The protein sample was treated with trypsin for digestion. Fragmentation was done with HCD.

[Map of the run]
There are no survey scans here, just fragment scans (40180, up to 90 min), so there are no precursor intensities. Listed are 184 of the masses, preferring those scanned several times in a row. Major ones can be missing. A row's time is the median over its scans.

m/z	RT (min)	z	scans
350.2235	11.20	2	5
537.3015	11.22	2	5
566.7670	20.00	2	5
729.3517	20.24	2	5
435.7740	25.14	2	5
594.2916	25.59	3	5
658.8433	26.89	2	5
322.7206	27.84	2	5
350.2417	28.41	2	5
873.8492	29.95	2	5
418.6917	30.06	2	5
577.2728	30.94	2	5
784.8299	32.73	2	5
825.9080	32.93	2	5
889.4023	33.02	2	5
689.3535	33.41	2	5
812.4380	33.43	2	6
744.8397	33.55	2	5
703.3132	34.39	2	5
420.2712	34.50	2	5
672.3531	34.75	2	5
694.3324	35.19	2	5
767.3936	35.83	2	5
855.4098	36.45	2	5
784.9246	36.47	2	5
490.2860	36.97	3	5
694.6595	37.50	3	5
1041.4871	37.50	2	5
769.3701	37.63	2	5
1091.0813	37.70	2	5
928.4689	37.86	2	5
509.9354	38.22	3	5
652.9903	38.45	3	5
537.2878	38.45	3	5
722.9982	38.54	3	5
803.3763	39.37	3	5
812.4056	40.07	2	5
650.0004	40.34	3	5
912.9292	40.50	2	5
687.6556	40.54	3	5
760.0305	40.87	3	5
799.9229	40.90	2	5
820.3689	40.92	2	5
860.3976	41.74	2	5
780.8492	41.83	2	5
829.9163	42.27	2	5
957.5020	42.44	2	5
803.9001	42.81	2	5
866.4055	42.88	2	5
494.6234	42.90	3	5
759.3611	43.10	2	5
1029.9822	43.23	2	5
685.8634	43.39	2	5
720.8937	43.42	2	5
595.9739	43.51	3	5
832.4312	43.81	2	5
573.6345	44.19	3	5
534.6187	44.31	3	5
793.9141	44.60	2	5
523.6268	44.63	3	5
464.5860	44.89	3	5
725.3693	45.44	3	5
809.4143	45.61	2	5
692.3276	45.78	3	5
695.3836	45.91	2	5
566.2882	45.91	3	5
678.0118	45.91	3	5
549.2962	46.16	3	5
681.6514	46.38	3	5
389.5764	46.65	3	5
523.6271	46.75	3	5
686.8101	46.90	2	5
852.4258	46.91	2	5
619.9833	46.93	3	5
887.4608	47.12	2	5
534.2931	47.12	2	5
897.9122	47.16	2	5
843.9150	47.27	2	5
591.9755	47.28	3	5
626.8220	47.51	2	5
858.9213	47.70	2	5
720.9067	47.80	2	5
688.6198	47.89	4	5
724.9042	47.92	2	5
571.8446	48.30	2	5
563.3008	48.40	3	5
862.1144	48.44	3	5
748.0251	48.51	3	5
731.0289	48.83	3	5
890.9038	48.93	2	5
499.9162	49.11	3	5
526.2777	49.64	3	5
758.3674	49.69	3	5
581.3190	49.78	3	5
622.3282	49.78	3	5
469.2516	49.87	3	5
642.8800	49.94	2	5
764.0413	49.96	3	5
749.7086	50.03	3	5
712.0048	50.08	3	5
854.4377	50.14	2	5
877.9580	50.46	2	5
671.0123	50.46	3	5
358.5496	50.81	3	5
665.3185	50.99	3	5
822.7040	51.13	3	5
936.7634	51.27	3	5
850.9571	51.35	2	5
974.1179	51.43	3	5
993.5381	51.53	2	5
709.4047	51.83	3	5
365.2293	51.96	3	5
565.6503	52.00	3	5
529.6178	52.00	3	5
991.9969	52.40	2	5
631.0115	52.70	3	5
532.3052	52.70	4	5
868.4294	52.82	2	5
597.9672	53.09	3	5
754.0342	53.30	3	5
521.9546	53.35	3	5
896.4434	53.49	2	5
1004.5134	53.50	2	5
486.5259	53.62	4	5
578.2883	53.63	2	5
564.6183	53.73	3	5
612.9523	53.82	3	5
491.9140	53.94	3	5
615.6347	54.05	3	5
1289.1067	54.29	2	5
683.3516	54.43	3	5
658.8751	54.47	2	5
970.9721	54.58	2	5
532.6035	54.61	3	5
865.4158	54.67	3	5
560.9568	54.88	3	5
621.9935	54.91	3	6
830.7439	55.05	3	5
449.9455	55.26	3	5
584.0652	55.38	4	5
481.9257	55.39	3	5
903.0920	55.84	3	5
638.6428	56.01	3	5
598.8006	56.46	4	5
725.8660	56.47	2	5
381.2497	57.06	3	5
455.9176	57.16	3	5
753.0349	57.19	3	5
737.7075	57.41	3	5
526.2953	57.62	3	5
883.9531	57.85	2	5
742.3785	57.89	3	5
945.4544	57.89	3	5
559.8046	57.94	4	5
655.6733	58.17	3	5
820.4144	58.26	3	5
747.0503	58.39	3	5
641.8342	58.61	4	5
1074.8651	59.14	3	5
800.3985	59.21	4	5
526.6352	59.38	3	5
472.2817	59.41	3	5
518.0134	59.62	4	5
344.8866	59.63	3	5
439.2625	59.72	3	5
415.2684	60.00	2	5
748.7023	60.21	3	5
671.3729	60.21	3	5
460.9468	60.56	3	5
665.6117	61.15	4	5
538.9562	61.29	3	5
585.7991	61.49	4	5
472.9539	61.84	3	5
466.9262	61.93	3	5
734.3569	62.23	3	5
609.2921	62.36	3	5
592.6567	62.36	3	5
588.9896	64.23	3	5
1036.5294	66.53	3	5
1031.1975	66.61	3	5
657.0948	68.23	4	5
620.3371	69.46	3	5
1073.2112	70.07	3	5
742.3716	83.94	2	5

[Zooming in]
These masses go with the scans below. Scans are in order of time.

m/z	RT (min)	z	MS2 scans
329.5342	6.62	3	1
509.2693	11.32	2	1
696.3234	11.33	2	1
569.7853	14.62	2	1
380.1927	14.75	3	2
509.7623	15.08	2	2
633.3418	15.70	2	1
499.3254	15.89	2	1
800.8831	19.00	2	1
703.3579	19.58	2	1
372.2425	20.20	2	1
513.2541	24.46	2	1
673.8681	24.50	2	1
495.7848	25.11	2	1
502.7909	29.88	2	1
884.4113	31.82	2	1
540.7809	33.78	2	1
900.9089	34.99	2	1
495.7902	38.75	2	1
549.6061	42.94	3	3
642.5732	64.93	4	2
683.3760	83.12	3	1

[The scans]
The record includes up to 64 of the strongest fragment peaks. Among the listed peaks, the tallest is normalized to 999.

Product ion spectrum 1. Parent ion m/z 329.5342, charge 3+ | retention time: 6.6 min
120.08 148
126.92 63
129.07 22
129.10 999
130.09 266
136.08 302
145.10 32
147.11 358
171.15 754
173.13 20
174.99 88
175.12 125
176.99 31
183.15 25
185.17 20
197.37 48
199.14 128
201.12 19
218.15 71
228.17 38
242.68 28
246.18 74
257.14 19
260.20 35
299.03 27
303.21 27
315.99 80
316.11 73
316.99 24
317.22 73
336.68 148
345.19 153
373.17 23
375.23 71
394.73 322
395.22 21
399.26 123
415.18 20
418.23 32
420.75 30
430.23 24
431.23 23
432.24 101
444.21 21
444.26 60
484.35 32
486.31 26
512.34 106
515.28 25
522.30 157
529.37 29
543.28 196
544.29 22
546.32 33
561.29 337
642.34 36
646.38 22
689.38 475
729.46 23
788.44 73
Peptide call: VVVKEDAVK
Est. probability: 99%
Peak labels: 129.10 (y1-H2O); 130.09 (y1-NH3); 147.11 (y1); 171.15 (a2); 199.14 (b2); 228.17 (y2-H2O); 246.18 (y2); 316.11 (internal EDA); 317.22 (y3); 336.68 (y6-NH3++); 345.19 (y6++); 373.17 (internal KED); 394.73 (y7++); 415.18 (internal EDAV); 420.75 (b8++); 432.24 (y4); 444.21 (internal KEDA); 444.26 (y8++); 543.28 (y5-H2O); 561.29 (y5); 689.38 (y6); 788.44 (y7)

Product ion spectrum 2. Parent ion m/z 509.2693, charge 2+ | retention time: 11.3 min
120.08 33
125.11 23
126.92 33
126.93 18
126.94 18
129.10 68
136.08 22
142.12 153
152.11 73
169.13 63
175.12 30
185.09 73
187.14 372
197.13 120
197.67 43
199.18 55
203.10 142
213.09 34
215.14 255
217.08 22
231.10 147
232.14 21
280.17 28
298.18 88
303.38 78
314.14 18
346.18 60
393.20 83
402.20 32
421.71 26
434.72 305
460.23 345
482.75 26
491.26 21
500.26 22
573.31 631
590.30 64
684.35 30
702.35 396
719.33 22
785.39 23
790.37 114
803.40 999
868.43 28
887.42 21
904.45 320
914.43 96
Peptide call: LTTELNNGR
Est. probability: 50%
Close rivals: LTTEINNGR (50%)
Mass alone cannot separate the I and L versions.
Peak labels for the leading candidate: 175.12 (y1); 185.09 (internal TT-H2O); 187.14 (a2); 197.13 (b2-H2O); 203.10 (internal TT); 213.09 (internal TE-H2O); 215.14 (b2); 231.10 (internal TE); 232.14 (y2); 298.18 (b3-H2O); 346.18 (y3); 393.20 (y7-H2O++); 402.20 (y7++); 460.23 (y4); 500.26 (parent-H2O++); 573.31 (y5); 684.35 (y6-H2O); 702.35 (y6); 785.39 (y7-H2O); 803.40 (y7); 887.42 (y8-NH3); 904.45 (y8)

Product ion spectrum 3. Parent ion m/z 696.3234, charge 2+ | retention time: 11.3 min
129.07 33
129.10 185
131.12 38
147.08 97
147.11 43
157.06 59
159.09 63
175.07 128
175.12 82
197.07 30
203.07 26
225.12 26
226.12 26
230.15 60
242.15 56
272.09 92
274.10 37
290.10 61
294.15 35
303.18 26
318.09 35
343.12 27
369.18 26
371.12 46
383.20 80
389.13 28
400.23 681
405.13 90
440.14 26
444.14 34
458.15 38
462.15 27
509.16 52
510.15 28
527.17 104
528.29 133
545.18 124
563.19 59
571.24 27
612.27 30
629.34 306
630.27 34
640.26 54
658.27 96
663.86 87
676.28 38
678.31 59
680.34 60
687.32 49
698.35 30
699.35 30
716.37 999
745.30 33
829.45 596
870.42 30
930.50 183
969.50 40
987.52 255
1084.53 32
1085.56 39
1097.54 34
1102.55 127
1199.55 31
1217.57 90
Peptide call: SSDDGTLSTQPGAR
Est. probability: 99%
Peak labels: 129.07 (internal GA); 147.08 (a2); 157.06 (b2-H2O); 175.07 (b2); 175.12 (y1); 203.07 (internal SD); 226.12 (internal QP); 272.09 (b3-H2O); 274.10 (internal DGT); 290.10 (b3); 303.18 (y3); 318.09 (internal SDD); 383.20 (y4-NH3); 389.13 (internal DDGT); 400.23 (y4); 405.13 (b4); 444.14 (b5-H2O); 462.15 (b5); 528.29 (y5); 545.18 (b6-H2O); 563.19 (b6); 629.34 (y6); 658.27 (b7-H2O); 676.28 (b7); 687.32 (parent-H2O++); 698.35 (y7-H2O); 699.35 (y7-NH3); 716.37 (y7); 745.30 (b8-H2O); 829.45 (y8); 930.50 (y9); 969.50 (y10-H2O); 987.52 (y10); 1084.53 (y11-H2O); 1102.55 (y11); 1217.57 (y12)

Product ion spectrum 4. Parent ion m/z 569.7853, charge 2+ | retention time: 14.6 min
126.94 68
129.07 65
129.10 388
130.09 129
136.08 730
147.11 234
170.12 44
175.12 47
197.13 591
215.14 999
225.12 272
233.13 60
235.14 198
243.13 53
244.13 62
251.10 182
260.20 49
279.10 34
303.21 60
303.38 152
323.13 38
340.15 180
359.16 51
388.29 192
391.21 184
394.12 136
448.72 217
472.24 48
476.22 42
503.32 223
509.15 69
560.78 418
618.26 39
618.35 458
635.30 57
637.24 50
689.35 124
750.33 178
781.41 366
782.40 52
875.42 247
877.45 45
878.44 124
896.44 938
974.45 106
Peptide call: EIDYDDKIK
Est. probability: 99%
Peak labels: 129.10 (y1-H2O); 130.09 (y1-NH3); 136.08 (imm. Y); 147.11 (y1); 215.14 (a2); 225.12 (b2-H2O); 243.13 (b2); 244.13 (internal DK); 251.10 (internal DY-CO); 260.20 (y2); 279.10 (internal DY); 340.15 (b3-H2O); 359.16 (internal DDK); 388.29 (y3); 391.21 (y6++); 448.72 (y7++); 472.24 (internal DDKI); 503.32 (y4); 509.15 (internal DYDD); 560.78 (parent-H2O++); 618.35 (y5); 781.41 (y6); 878.44 (y7-H2O); 896.44 (y7); 974.45 (b8-H2O)

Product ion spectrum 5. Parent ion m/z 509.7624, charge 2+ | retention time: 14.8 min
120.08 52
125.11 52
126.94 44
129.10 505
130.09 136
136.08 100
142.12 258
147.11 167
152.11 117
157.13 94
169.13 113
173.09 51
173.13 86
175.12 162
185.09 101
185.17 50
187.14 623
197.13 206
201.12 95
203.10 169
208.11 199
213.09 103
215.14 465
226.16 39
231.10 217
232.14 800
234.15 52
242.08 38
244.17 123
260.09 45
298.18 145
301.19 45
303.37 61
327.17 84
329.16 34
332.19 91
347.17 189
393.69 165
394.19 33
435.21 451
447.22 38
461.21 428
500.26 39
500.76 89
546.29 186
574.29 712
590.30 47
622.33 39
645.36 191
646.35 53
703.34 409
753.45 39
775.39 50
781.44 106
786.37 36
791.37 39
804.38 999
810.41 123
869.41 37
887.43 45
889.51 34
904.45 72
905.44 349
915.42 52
Peptide call: LTTELNN[Deamidated]GR
Est. probability: 50%
Close rivals: LTTEINN[Deamidated]GR (50%)
Mass alone cannot separate the I and L versions.
Peak labels for the leading candidate: 175.12 (y1); 185.09 (internal TT-H2O); 187.14 (a2); 197.13 (b2-H2O); 203.10 (internal TT); 213.09 (internal TE-H2O); 215.14 (b2); 231.10 (internal TE); 232.14 (y2); 298.18 (b3-H2O); 329.16 (y3-H2O); 347.17 (y3); 393.69 (y7-H2O++); 461.21 (y4); 500.76 (parent-H2O++); 574.29 (y5); 703.34 (y6); 786.37 (y7-H2O); 804.38 (y7); 887.43 (y8-H2O); 905.44 (y8)

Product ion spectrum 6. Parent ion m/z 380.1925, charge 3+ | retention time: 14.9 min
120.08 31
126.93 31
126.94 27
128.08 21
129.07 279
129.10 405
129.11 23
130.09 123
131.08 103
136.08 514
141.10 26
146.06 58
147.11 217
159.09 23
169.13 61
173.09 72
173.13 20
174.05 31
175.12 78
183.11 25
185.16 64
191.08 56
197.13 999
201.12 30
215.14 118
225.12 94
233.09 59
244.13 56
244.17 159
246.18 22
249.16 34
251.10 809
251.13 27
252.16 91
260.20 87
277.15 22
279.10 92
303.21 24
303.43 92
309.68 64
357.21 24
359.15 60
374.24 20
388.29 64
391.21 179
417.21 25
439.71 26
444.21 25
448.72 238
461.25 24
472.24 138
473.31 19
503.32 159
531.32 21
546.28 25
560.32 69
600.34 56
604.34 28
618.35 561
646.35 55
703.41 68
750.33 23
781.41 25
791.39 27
Same neutral mass as scan 4, at another charge and at about the same time. Shared peaks include scan 4's y1, y2, y3, y4, y5, y6, y6++ and y7++.
Peptide call: EIDYDDKIK
Est. probability: 99%
Peak labels: 129.10 (y1-H2O); 130.09 (y1-NH3); 136.08 (imm. Y); 147.11 (y1); 215.14 (a2); 225.12 (b2-H2O); 252.16 (y4++); 260.20 (y2); 309.68 (y5++); 357.21 (internal DKI); 359.15 (internal DDK); 388.29 (y3); 391.21 (y6++); 439.71 (y7-H2O++); 448.72 (y7++); 472.24 (internal DDKI); 503.32 (y4); 600.34 (y5-H2O); 618.35 (y5); 781.41 (y6)

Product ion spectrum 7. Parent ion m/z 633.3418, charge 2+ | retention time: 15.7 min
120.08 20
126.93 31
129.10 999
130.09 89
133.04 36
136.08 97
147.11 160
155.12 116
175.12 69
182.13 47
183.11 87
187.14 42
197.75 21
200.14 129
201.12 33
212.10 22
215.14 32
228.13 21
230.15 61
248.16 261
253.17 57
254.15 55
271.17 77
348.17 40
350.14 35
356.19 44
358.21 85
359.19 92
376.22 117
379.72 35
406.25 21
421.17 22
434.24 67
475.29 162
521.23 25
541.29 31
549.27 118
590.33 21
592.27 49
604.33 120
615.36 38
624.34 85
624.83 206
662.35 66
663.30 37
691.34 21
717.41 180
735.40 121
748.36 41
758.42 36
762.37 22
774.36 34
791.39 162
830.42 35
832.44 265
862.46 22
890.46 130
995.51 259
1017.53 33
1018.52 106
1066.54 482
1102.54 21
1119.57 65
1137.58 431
Peptide call: KAAYDIEVQTK
Est. probability: 99%
Peak labels: 129.10 (y1-H2O); 130.09 (y1-NH3); 136.08 (imm. Y); 147.11 (y1); 182.13 (b2-H2O); 183.11 (b2-NH3); 200.14 (b2); 228.13 (internal VQ); 230.15 (y2-H2O); 248.16 (y2); 253.17 (b3-H2O); 254.15 (b3-NH3); 271.17 (b3); 350.14 (internal AYD); 358.21 (y3-H2O); 359.19 (y3-NH3); 376.22 (y3); 406.25 (a4); 421.17 (internal AAYD); 434.24 (b4); 475.29 (y4); 521.23 (internal YDIE); 549.27 (b5); 604.33 (y5); 624.83 (parent-NH3++); 662.35 (b6); 717.41 (y6); 774.36 (b7-NH3); 791.39 (b7); 832.44 (y7); 862.46 (a8); 890.46 (b8); 995.51 (y8); 1018.52 (b9); 1066.54 (y9); 1102.54 (b10-NH3); 1119.57 (b10); 1137.58 (y10)

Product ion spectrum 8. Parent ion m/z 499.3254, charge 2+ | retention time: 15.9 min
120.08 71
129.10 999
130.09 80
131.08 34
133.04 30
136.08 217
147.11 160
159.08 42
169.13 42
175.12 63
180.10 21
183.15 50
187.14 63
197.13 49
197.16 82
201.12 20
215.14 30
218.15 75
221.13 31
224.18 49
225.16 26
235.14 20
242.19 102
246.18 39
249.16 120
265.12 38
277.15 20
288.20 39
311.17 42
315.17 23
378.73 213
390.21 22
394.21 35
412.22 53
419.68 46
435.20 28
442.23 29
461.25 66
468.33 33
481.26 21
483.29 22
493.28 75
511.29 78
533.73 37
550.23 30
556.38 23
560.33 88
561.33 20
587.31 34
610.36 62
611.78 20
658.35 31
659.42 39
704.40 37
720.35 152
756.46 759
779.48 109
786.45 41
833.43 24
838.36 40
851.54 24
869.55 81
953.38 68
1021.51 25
Peptide call: KLPVNTVVK
Est. probability: 99%
Peak labels: 129.10 (y1-H2O); 130.09 (y1-NH3); 147.11 (y1); 215.14 (y4-NH3++); 224.18 (b2-H2O); 225.16 (b2-NH3); 242.19 (b2); 246.18 (y2); 311.17 (internal PVN); 315.17 (internal VNT); 378.73 (y7++); 412.22 (internal PVNT); 511.29 (internal PVNTV); 610.36 (internal PVNTVV); 756.46 (y7); 851.54 (b8); 869.55 (y8)
Another precursor seems to contribute: TGDGVIDC[Carbamidomethyl]KDMER, charge 3, m/z 499.22; its peaks: 159.08 (b2); 175.12 (y1); 435.20 (y3); 550.23 (y4); 838.36 (y6); 953.38 (y7)

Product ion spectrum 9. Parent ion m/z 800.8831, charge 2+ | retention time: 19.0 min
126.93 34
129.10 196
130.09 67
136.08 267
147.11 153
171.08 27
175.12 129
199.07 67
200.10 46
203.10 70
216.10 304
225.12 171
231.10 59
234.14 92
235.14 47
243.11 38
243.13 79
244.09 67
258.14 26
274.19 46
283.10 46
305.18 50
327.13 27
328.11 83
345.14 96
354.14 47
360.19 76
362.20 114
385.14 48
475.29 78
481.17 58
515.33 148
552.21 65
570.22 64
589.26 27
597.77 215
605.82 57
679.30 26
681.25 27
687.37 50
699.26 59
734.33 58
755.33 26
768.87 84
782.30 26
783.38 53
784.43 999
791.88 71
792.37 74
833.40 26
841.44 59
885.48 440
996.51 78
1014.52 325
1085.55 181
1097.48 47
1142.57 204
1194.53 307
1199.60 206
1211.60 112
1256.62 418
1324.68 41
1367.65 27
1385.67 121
Peptide call: TNEGGGAETPGDQIVR
Est. probability: 99%
Peak labels: 175.12 (y1); 199.07 (b2-NH3); 203.10 (internal ET-CO); 216.10 (b2); 231.10 (internal ET); 243.11 (internal GGGA); 244.09 (internal NE); 274.19 (y2); 327.13 (b3-H2O); 328.11 (b3-NH3); 345.14 (b3); 385.14 (b4-NH3); 515.33 (y4); 570.22 (b7-NH3); 687.37 (y6); 699.26 (b8-NH3); 784.43 (y7); 791.88 (parent-H2O++); 792.37 (parent-NH3++); 885.48 (y8); 996.51 (y9-H2O); 1014.52 (y9); 1085.55 (y10); 1142.57 (y11); 1199.60 (y12); 1256.62 (y13); 1367.65 (y14-H2O); 1385.67 (y14)

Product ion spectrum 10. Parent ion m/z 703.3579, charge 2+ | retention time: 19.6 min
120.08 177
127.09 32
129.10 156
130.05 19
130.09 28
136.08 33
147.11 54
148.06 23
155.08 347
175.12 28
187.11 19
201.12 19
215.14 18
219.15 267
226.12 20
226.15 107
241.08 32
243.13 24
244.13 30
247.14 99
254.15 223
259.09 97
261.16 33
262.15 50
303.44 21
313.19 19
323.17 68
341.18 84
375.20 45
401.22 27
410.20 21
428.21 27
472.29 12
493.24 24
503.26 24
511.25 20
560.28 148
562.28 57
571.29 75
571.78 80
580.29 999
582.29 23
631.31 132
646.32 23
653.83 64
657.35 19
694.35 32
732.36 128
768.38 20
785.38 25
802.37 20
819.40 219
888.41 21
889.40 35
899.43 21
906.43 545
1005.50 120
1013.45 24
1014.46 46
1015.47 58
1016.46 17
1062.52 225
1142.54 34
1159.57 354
Peptide call: VFPGVSSTAGQNNK
Est. probability: 99%
Peak labels: 120.08 (imm. F); 127.09 (internal PG-CO); 129.10 (y1-H2O); 130.09 (y1-NH3); 147.11 (y1); 155.08 (internal PG); 187.11 (internal VS); 219.15 (a2); 244.13 (y2-NH3); 247.14 (b2); 254.15 (internal PGV); 261.16 (y2); 341.18 (internal PGVS); 375.20 (y3); 401.22 (b4); 410.20 (y8++); 428.21 (internal PGVSS); 503.26 (y4); 560.28 (y5); 571.29 (y12-H2O++); 571.78 (y12-NH3++); 580.29 (y12++); 631.31 (y6); 653.83 (y13++); 694.35 (parent-H2O++); 732.36 (y7); 802.37 (y8-NH3); 819.40 (y8); 888.41 (y9-H2O); 889.40 (y9-NH3); 906.43 (y9); 1005.50 (y10); 1062.52 (y11); 1142.54 (y12-NH3); 1159.57 (y12)

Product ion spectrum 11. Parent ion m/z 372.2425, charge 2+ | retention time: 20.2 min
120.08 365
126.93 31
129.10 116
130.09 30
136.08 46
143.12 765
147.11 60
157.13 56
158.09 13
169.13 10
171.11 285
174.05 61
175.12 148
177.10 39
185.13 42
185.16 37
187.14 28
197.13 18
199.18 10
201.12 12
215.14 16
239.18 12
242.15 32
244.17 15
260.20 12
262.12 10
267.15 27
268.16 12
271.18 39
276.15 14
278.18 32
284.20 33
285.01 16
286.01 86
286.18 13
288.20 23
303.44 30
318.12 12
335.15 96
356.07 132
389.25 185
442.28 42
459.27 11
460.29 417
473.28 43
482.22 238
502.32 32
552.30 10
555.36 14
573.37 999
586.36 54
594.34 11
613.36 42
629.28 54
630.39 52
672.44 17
Peptide call: AVLATIR
Est. probability: 95%
Peak labels: 143.12 (a2); 157.13 (internal LA-CO); 158.09 (y1-NH3); 171.11 (b2); 175.12 (y1); 185.13 (internal LA); 187.14 (internal TI-CO); 197.13 (internal TI-H2O); 215.14 (internal TI); 268.16 (internal LAT-H2O); 271.18 (y2-NH3); 278.18 (y5-H2O++); 284.20 (b3); 286.18 (internal LAT); 288.20 (y2); 389.25 (y3); 442.28 (y4-H2O); 460.29 (y4); 555.36 (y5-H2O); 573.37 (y5); 672.44 (y6)

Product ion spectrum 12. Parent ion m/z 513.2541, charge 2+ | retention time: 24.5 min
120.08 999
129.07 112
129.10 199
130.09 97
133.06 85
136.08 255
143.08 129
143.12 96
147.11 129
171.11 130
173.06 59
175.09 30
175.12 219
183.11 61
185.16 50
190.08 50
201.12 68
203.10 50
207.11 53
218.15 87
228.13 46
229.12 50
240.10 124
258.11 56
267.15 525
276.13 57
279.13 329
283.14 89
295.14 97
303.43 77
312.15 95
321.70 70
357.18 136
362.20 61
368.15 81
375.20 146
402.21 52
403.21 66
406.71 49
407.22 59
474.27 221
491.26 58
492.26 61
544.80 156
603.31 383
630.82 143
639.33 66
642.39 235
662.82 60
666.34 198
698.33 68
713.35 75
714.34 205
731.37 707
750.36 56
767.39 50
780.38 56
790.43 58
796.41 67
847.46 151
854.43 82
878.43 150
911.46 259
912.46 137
Peptide call: FFQEVAER
Est. probability: 99%
Peak labels: 120.08 (imm. F); 143.12 (internal VA-CO); 171.11 (internal VA); 175.12 (y1); 201.12 (internal EV-CO); 229.12 (internal EV); 240.10 (internal QE-H2O); 258.11 (internal QE); 267.15 (a2); 276.13 (internal FQ); 295.14 (b2); 357.18 (y6-H2O++); 375.20 (y3); 474.27 (y4); 603.31 (y5); 713.35 (y6-H2O); 714.34 (y6-NH3); 731.37 (y6); 878.43 (y7)

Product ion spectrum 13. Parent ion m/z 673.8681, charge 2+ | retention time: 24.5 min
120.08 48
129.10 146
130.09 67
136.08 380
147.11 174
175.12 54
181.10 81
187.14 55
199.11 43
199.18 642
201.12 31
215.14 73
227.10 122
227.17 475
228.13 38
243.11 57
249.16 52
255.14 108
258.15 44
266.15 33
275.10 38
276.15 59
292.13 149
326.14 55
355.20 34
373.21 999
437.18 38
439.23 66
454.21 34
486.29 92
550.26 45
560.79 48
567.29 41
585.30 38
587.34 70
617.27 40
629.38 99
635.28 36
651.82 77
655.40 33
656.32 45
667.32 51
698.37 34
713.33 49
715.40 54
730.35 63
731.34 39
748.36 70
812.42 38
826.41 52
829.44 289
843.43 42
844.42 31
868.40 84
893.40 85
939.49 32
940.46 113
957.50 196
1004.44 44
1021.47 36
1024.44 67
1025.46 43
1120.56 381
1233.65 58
Peptide call: ILYQNQTIPEK
Est. probability: 99%
Peak labels: 129.10 (y1-H2O); 130.09 (y1-NH3); 136.08 (imm. Y); 147.11 (y1); 187.14 (internal TI-CO); 199.11 (internal PE-CO); 199.18 (a2); 215.14 (internal TI); 227.10 (internal PE); 227.17 (b2); 243.11 (internal QN); 258.15 (y2-H2O); 276.15 (y2); 292.13 (internal YQ); 355.20 (y3-H2O); 373.21 (y3); 486.29 (y4); 560.79 (y9++); 587.34 (y5); 698.37 (y6-NH3); 812.42 (y7-NH3); 829.44 (y7); 843.43 (b7-H2O); 844.42 (b7-NH3); 939.49 (y8-H2O); 940.46 (y8-NH3); 957.50 (y8); 1120.56 (y9); 1233.65 (y10)

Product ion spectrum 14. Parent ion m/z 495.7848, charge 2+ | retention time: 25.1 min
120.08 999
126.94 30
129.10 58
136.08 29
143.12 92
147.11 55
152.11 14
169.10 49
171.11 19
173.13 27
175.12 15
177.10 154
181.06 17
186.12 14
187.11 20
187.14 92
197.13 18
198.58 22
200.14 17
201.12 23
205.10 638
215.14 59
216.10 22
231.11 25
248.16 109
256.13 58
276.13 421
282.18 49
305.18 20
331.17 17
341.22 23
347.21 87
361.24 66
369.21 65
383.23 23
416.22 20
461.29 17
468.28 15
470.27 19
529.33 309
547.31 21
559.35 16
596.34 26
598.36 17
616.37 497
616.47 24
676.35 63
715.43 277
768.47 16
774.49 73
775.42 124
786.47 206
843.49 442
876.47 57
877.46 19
Peptide call: FGAVSPAITK
Est. probability: 99%
Peak labels: 120.08 (imm. F); 129.10 (y1-H2O); 143.12 (internal AV-CO); 147.11 (y1); 169.10 (internal PA); 171.11 (internal AV); 177.10 (a2); 187.11 (internal VS); 187.14 (internal IT-CO); 197.13 (internal IT-H2O); 205.10 (b2); 215.14 (internal IT); 248.16 (y2); 256.13 (internal SPA); 276.13 (b3); 282.18 (internal PAI); 361.24 (y3); 369.21 (internal SPAI); 383.23 (internal PAIT); 529.33 (y5); 598.36 (y6-H2O); 616.37 (y6); 715.43 (y7); 786.47 (y8); 843.49 (y9)

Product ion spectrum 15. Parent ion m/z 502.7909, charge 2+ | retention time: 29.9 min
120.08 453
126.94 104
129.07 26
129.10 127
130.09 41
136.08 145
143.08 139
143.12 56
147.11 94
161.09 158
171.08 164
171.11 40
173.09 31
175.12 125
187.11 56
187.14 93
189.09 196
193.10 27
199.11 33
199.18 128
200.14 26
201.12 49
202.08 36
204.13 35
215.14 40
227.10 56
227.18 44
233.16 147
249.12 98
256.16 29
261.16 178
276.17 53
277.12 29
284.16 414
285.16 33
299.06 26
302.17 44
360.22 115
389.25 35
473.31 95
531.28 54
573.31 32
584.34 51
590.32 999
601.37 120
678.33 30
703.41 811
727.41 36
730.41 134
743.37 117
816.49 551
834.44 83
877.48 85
Peptide call: STLLSNITR
Est. probability: 90%
Peak labels: 161.09 (a2); 171.08 (b2-H2O); 175.12 (y1); 187.14 (internal TL-CO); 189.09 (b2); 199.18 (internal LL-CO); 201.12 (internal LS); 202.08 (internal SN); 215.14 (internal TL); 227.18 (internal LL); 276.17 (y2); 284.16 (b3-H2O); 302.17 (b3); 389.25 (y3); 590.32 (y5); 703.41 (y6); 816.49 (y7)
Another precursor seems to contribute: GAFEQIVGGK, charge 2, m/z 503.27; its peaks: 129.07 (b2); 147.11 (y1); 204.13 (y2); 261.16 (y3); 360.22 (y4); 473.31 (y5); 601.37 (y6); 730.41 (y7); 877.48 (y8)

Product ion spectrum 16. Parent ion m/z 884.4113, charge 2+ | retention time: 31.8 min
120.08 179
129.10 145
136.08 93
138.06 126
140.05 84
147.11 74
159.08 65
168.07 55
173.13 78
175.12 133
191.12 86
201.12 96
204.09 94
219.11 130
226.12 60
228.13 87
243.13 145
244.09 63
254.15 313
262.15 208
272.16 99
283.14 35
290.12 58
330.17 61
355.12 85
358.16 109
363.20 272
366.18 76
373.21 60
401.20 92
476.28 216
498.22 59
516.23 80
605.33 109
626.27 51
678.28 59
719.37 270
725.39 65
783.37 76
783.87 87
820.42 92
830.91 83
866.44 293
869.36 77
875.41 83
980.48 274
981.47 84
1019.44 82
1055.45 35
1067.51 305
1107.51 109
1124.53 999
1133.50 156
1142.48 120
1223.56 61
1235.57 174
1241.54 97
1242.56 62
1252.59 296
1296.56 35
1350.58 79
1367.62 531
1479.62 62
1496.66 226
Peptide call: ASIEDQGSNFNELTSR
Est. probability: 99%
Peak labels: 120.08 (imm. F); 159.08 (b2); 173.13 (internal SI-CO); 175.12 (y1); 201.12 (internal SI); 243.13 (internal IE); 244.09 (internal DQ); 254.15 (b3-H2O); 262.15 (y2); 272.16 (b3); 330.17 (internal SIE); 358.16 (internal IED); 363.20 (y3); 373.21 (a4); 401.20 (b4); 476.28 (y4); 498.22 (b5-H2O); 516.23 (b5); 605.33 (y5); 626.27 (b6-H2O); 719.37 (y6); 866.44 (y7); 875.41 (parent-H2O++); 980.48 (y8); 1067.51 (y9); 1107.51 (y10-NH3); 1124.53 (y10); 1235.57 (y11-NH3); 1252.59 (y11); 1350.58 (y12-NH3); 1367.62 (y12); 1479.62 (y13-NH3); 1496.66 (y13)

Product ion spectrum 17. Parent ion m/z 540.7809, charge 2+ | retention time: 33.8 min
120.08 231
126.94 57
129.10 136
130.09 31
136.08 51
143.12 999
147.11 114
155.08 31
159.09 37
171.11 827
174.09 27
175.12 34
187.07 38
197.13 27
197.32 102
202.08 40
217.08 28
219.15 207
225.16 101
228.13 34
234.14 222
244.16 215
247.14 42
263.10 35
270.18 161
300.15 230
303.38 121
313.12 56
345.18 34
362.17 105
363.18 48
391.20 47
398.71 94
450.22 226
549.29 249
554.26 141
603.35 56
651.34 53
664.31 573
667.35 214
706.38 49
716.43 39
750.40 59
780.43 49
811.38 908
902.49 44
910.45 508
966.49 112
Peptide call: GIVFDVSESK
Est. probability: 99%
Peak labels: 120.08 (imm. F); 129.10 (y1-H2O); 130.09 (y1-NH3); 143.12 (a2); 147.11 (y1); 171.11 (b2); 217.08 (internal SE); 219.15 (internal VF-CO); 234.14 (y2); 247.14 (internal VF); 263.10 (internal FD); 270.18 (b3); 345.18 (y3-H2O); 362.17 (internal VFD); 363.18 (y3); 450.22 (y4); 549.29 (y5); 664.31 (y6); 811.38 (y7); 910.45 (y8)

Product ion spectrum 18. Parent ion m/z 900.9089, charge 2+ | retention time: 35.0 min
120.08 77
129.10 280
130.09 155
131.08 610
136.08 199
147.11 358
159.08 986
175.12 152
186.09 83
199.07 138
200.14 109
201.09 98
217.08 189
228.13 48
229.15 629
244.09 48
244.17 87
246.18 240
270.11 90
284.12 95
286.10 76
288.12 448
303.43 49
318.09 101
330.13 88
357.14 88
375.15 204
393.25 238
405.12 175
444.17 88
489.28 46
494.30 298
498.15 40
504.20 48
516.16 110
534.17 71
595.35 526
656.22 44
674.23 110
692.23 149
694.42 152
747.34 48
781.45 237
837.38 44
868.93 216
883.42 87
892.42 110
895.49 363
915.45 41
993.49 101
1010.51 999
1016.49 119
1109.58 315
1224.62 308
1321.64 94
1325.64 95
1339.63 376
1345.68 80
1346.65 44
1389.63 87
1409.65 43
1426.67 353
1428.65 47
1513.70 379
Peptide call: SAESSDDVDNSVTTFVK
Est. probability: 99%
Peak labels: 120.08 (imm. F); 129.10 (y1-H2O); 130.09 (y1-NH3); 131.08 (a2); 147.11 (y1); 159.08 (b2); 199.07 (internal ES-H2O); 201.09 (internal AE); 217.08 (internal ES); 229.15 (y2-NH3); 246.18 (y2); 270.11 (b3-H2O); 288.12 (b3); 318.09 (internal SDD); 330.13 (internal DDV); 357.14 (b4-H2O); 375.15 (b4); 393.25 (y3); 405.12 (internal SSDD); 444.17 (b5-H2O); 494.30 (y4); 595.35 (y5); 674.23 (b7-H2O); 692.23 (b7); 694.42 (y6); 781.45 (y7); 895.49 (y8); 993.49 (y9-NH3); 1010.51 (y9); 1109.58 (y10); 1224.62 (y11); 1321.64 (y12-H2O); 1339.63 (y12); 1409.65 (y13-NH3); 1426.67 (y13); 1513.70 (y14)

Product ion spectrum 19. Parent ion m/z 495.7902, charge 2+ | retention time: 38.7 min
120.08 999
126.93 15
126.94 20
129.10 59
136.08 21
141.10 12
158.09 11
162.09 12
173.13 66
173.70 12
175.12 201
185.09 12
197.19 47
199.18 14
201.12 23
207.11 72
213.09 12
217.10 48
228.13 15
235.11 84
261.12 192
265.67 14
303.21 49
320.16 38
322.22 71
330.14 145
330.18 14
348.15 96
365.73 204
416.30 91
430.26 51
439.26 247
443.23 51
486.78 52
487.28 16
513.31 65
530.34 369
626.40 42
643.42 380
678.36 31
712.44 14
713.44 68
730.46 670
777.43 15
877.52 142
Peptide call: [Acetyl]-AFSLNLKR
Est. probability: 99%
Peak labels: 120.08 (imm. F); 158.09 (y1-NH3); 173.13 (internal SL-CO); 175.12 (y1); 201.12 (internal SL); 207.11 (internal FS-CO); 217.10 (internal FS-H2O); 228.13 (internal LN); 235.11 (internal FS); 261.12 (b2); 265.67 (y4++); 303.21 (y2); 320.16 (a3); 322.22 (y5++); 330.14 (b3-H2O); 348.15 (b3); 365.73 (y6++); 416.30 (y3); 430.26 (y7-H2O++); 439.26 (y7++); 443.23 (b4-H2O); 486.78 (parent-H2O++); 487.28 (parent-NH3++); 513.31 (y4-NH3); 530.34 (y4); 626.40 (y5-NH3); 643.42 (y5); 712.44 (y6-H2O); 730.46 (y6); 877.52 (y7)

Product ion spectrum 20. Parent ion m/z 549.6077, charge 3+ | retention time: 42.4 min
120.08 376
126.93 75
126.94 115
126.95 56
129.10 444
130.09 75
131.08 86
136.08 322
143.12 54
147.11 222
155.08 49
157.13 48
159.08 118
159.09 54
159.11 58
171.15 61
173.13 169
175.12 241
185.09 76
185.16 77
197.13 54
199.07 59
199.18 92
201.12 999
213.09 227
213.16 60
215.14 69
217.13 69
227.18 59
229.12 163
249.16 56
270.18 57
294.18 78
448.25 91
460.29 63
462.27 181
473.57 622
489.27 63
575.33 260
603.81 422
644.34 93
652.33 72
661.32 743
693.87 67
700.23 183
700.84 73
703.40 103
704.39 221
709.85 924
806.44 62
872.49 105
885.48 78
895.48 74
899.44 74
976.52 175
Peptide call: DLPDTEC[Carbamidomethyl]LKDTIAR
Est. probability: 99%
Peak labels: 175.12 (y1); 185.09 (internal PD-CO); 197.13 (internal TI-H2O); 201.12 (a2); 213.09 (internal PD); 215.14 (internal TI); 229.12 (b2); 460.29 (y4); 473.57 (y12+++); 575.33 (y5); 603.81 (y10++); 652.33 (y11-H2O++); 661.32 (y11++); 700.84 (y12-H2O++); 703.40 (y6); 709.85 (y12++); 976.52 (y8)

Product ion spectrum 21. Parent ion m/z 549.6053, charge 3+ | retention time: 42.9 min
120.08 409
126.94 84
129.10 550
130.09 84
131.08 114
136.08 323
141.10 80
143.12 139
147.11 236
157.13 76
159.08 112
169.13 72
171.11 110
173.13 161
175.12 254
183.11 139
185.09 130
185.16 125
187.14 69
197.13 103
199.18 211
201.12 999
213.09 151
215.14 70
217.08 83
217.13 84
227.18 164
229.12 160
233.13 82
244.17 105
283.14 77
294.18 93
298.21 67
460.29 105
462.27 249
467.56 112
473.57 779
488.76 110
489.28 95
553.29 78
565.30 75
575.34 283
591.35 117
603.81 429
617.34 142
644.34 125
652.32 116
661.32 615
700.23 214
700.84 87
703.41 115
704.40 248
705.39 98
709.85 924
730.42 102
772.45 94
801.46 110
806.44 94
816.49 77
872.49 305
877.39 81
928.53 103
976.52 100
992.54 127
Same precursor as scan 20. The peaks in common include scan 20's y1, y4, y6, y8, y10++, y11++, y12++ and y12+++.
Peptide call: DLPDTEC[Carbamidomethyl]LKDTIAR
Est. probability: 99%
Peak labels: 175.12 (y1); 201.12 (a2); 229.12 (b2); 460.29 (y4); 473.57 (y12+++); 488.76 (y8++); 553.29 (y9++); 603.81 (y10++); 652.32 (y11-H2O++); 661.32 (y11++); 700.84 (y12-H2O++); 703.41 (y6); 709.85 (y12++); 816.49 (y7); 976.52 (y8)

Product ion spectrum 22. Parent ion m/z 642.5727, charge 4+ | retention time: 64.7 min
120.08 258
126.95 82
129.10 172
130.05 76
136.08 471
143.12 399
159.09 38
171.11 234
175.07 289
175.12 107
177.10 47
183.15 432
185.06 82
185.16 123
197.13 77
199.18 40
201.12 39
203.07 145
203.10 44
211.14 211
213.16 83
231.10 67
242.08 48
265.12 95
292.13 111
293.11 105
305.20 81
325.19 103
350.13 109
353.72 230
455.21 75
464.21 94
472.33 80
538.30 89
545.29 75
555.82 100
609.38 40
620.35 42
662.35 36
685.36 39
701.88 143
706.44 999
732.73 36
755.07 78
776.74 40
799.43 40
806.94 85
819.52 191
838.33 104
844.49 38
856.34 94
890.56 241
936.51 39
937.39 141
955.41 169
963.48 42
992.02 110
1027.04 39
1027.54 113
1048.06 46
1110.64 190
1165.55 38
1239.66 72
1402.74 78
Peptide call: unidentified

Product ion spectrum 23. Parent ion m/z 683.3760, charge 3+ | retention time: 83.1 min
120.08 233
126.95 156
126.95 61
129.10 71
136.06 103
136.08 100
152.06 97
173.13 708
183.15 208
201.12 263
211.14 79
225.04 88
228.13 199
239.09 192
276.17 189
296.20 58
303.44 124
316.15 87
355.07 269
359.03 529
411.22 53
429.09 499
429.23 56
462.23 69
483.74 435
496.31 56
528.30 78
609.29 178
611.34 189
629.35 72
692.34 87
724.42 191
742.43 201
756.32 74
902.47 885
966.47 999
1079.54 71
Peptide call: TVIDSLLVQIPLM[Oxidation]FGETR
Est. probability: 99%
Peak labels: 120.08 (imm. F); 173.13 (a2); 183.15 (internal IP-CO); 201.12 (b2); 211.14 (internal IP); 228.13 (internal VQ); 276.17 (y2); 296.20 (b3-H2O); 316.15 (internal IDS); 411.22 (b4-H2O); 429.23 (b4); 462.23 (y4); 483.74 (y8++); 609.29 (y5); 611.34 (b6-H2O); 629.35 (b6); 692.34 (y6-CH4SO); 724.42 (b7-H2O); 742.43 (b7); 756.32 (y6); 902.47 (y8-CH4SO); 966.47 (y8); 1079.54 (y9)

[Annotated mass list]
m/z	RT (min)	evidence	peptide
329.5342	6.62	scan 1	VVVKEDAVK
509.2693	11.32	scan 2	LTTELNNGR (I or L uncertain)
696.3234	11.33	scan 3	SSDDGTLSTQPGAR
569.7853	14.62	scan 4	EIDYDDKIK
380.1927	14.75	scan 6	EIDYDDKIK
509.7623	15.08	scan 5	LTTELNN[Deamidated]GR (I or L uncertain)
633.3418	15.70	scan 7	KAAYDIEVQTK
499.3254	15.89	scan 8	KLPVNTVVK
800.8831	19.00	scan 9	TNEGGGAETPGDQIVR
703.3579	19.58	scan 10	VFPGVSSTAGQNNK
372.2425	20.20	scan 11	AVLATIR
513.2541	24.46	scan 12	FFQEVAER
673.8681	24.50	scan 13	ILYQNQTIPEK
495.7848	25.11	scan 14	FGAVSPAITK
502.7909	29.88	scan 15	STLLSNITR
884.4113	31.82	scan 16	ASIEDQGSNFNELTSR
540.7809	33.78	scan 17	GIVFDVSESK
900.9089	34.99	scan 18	SAESSDDVDNSVTTFVK
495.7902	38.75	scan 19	[Acetyl]-AFSLNLKR
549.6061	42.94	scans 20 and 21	DLPDTEC[Carbamidomethyl]LKDTIAR
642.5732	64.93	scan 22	unknown
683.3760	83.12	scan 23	TVIDSLLVQIPLM[Oxidation]FGETR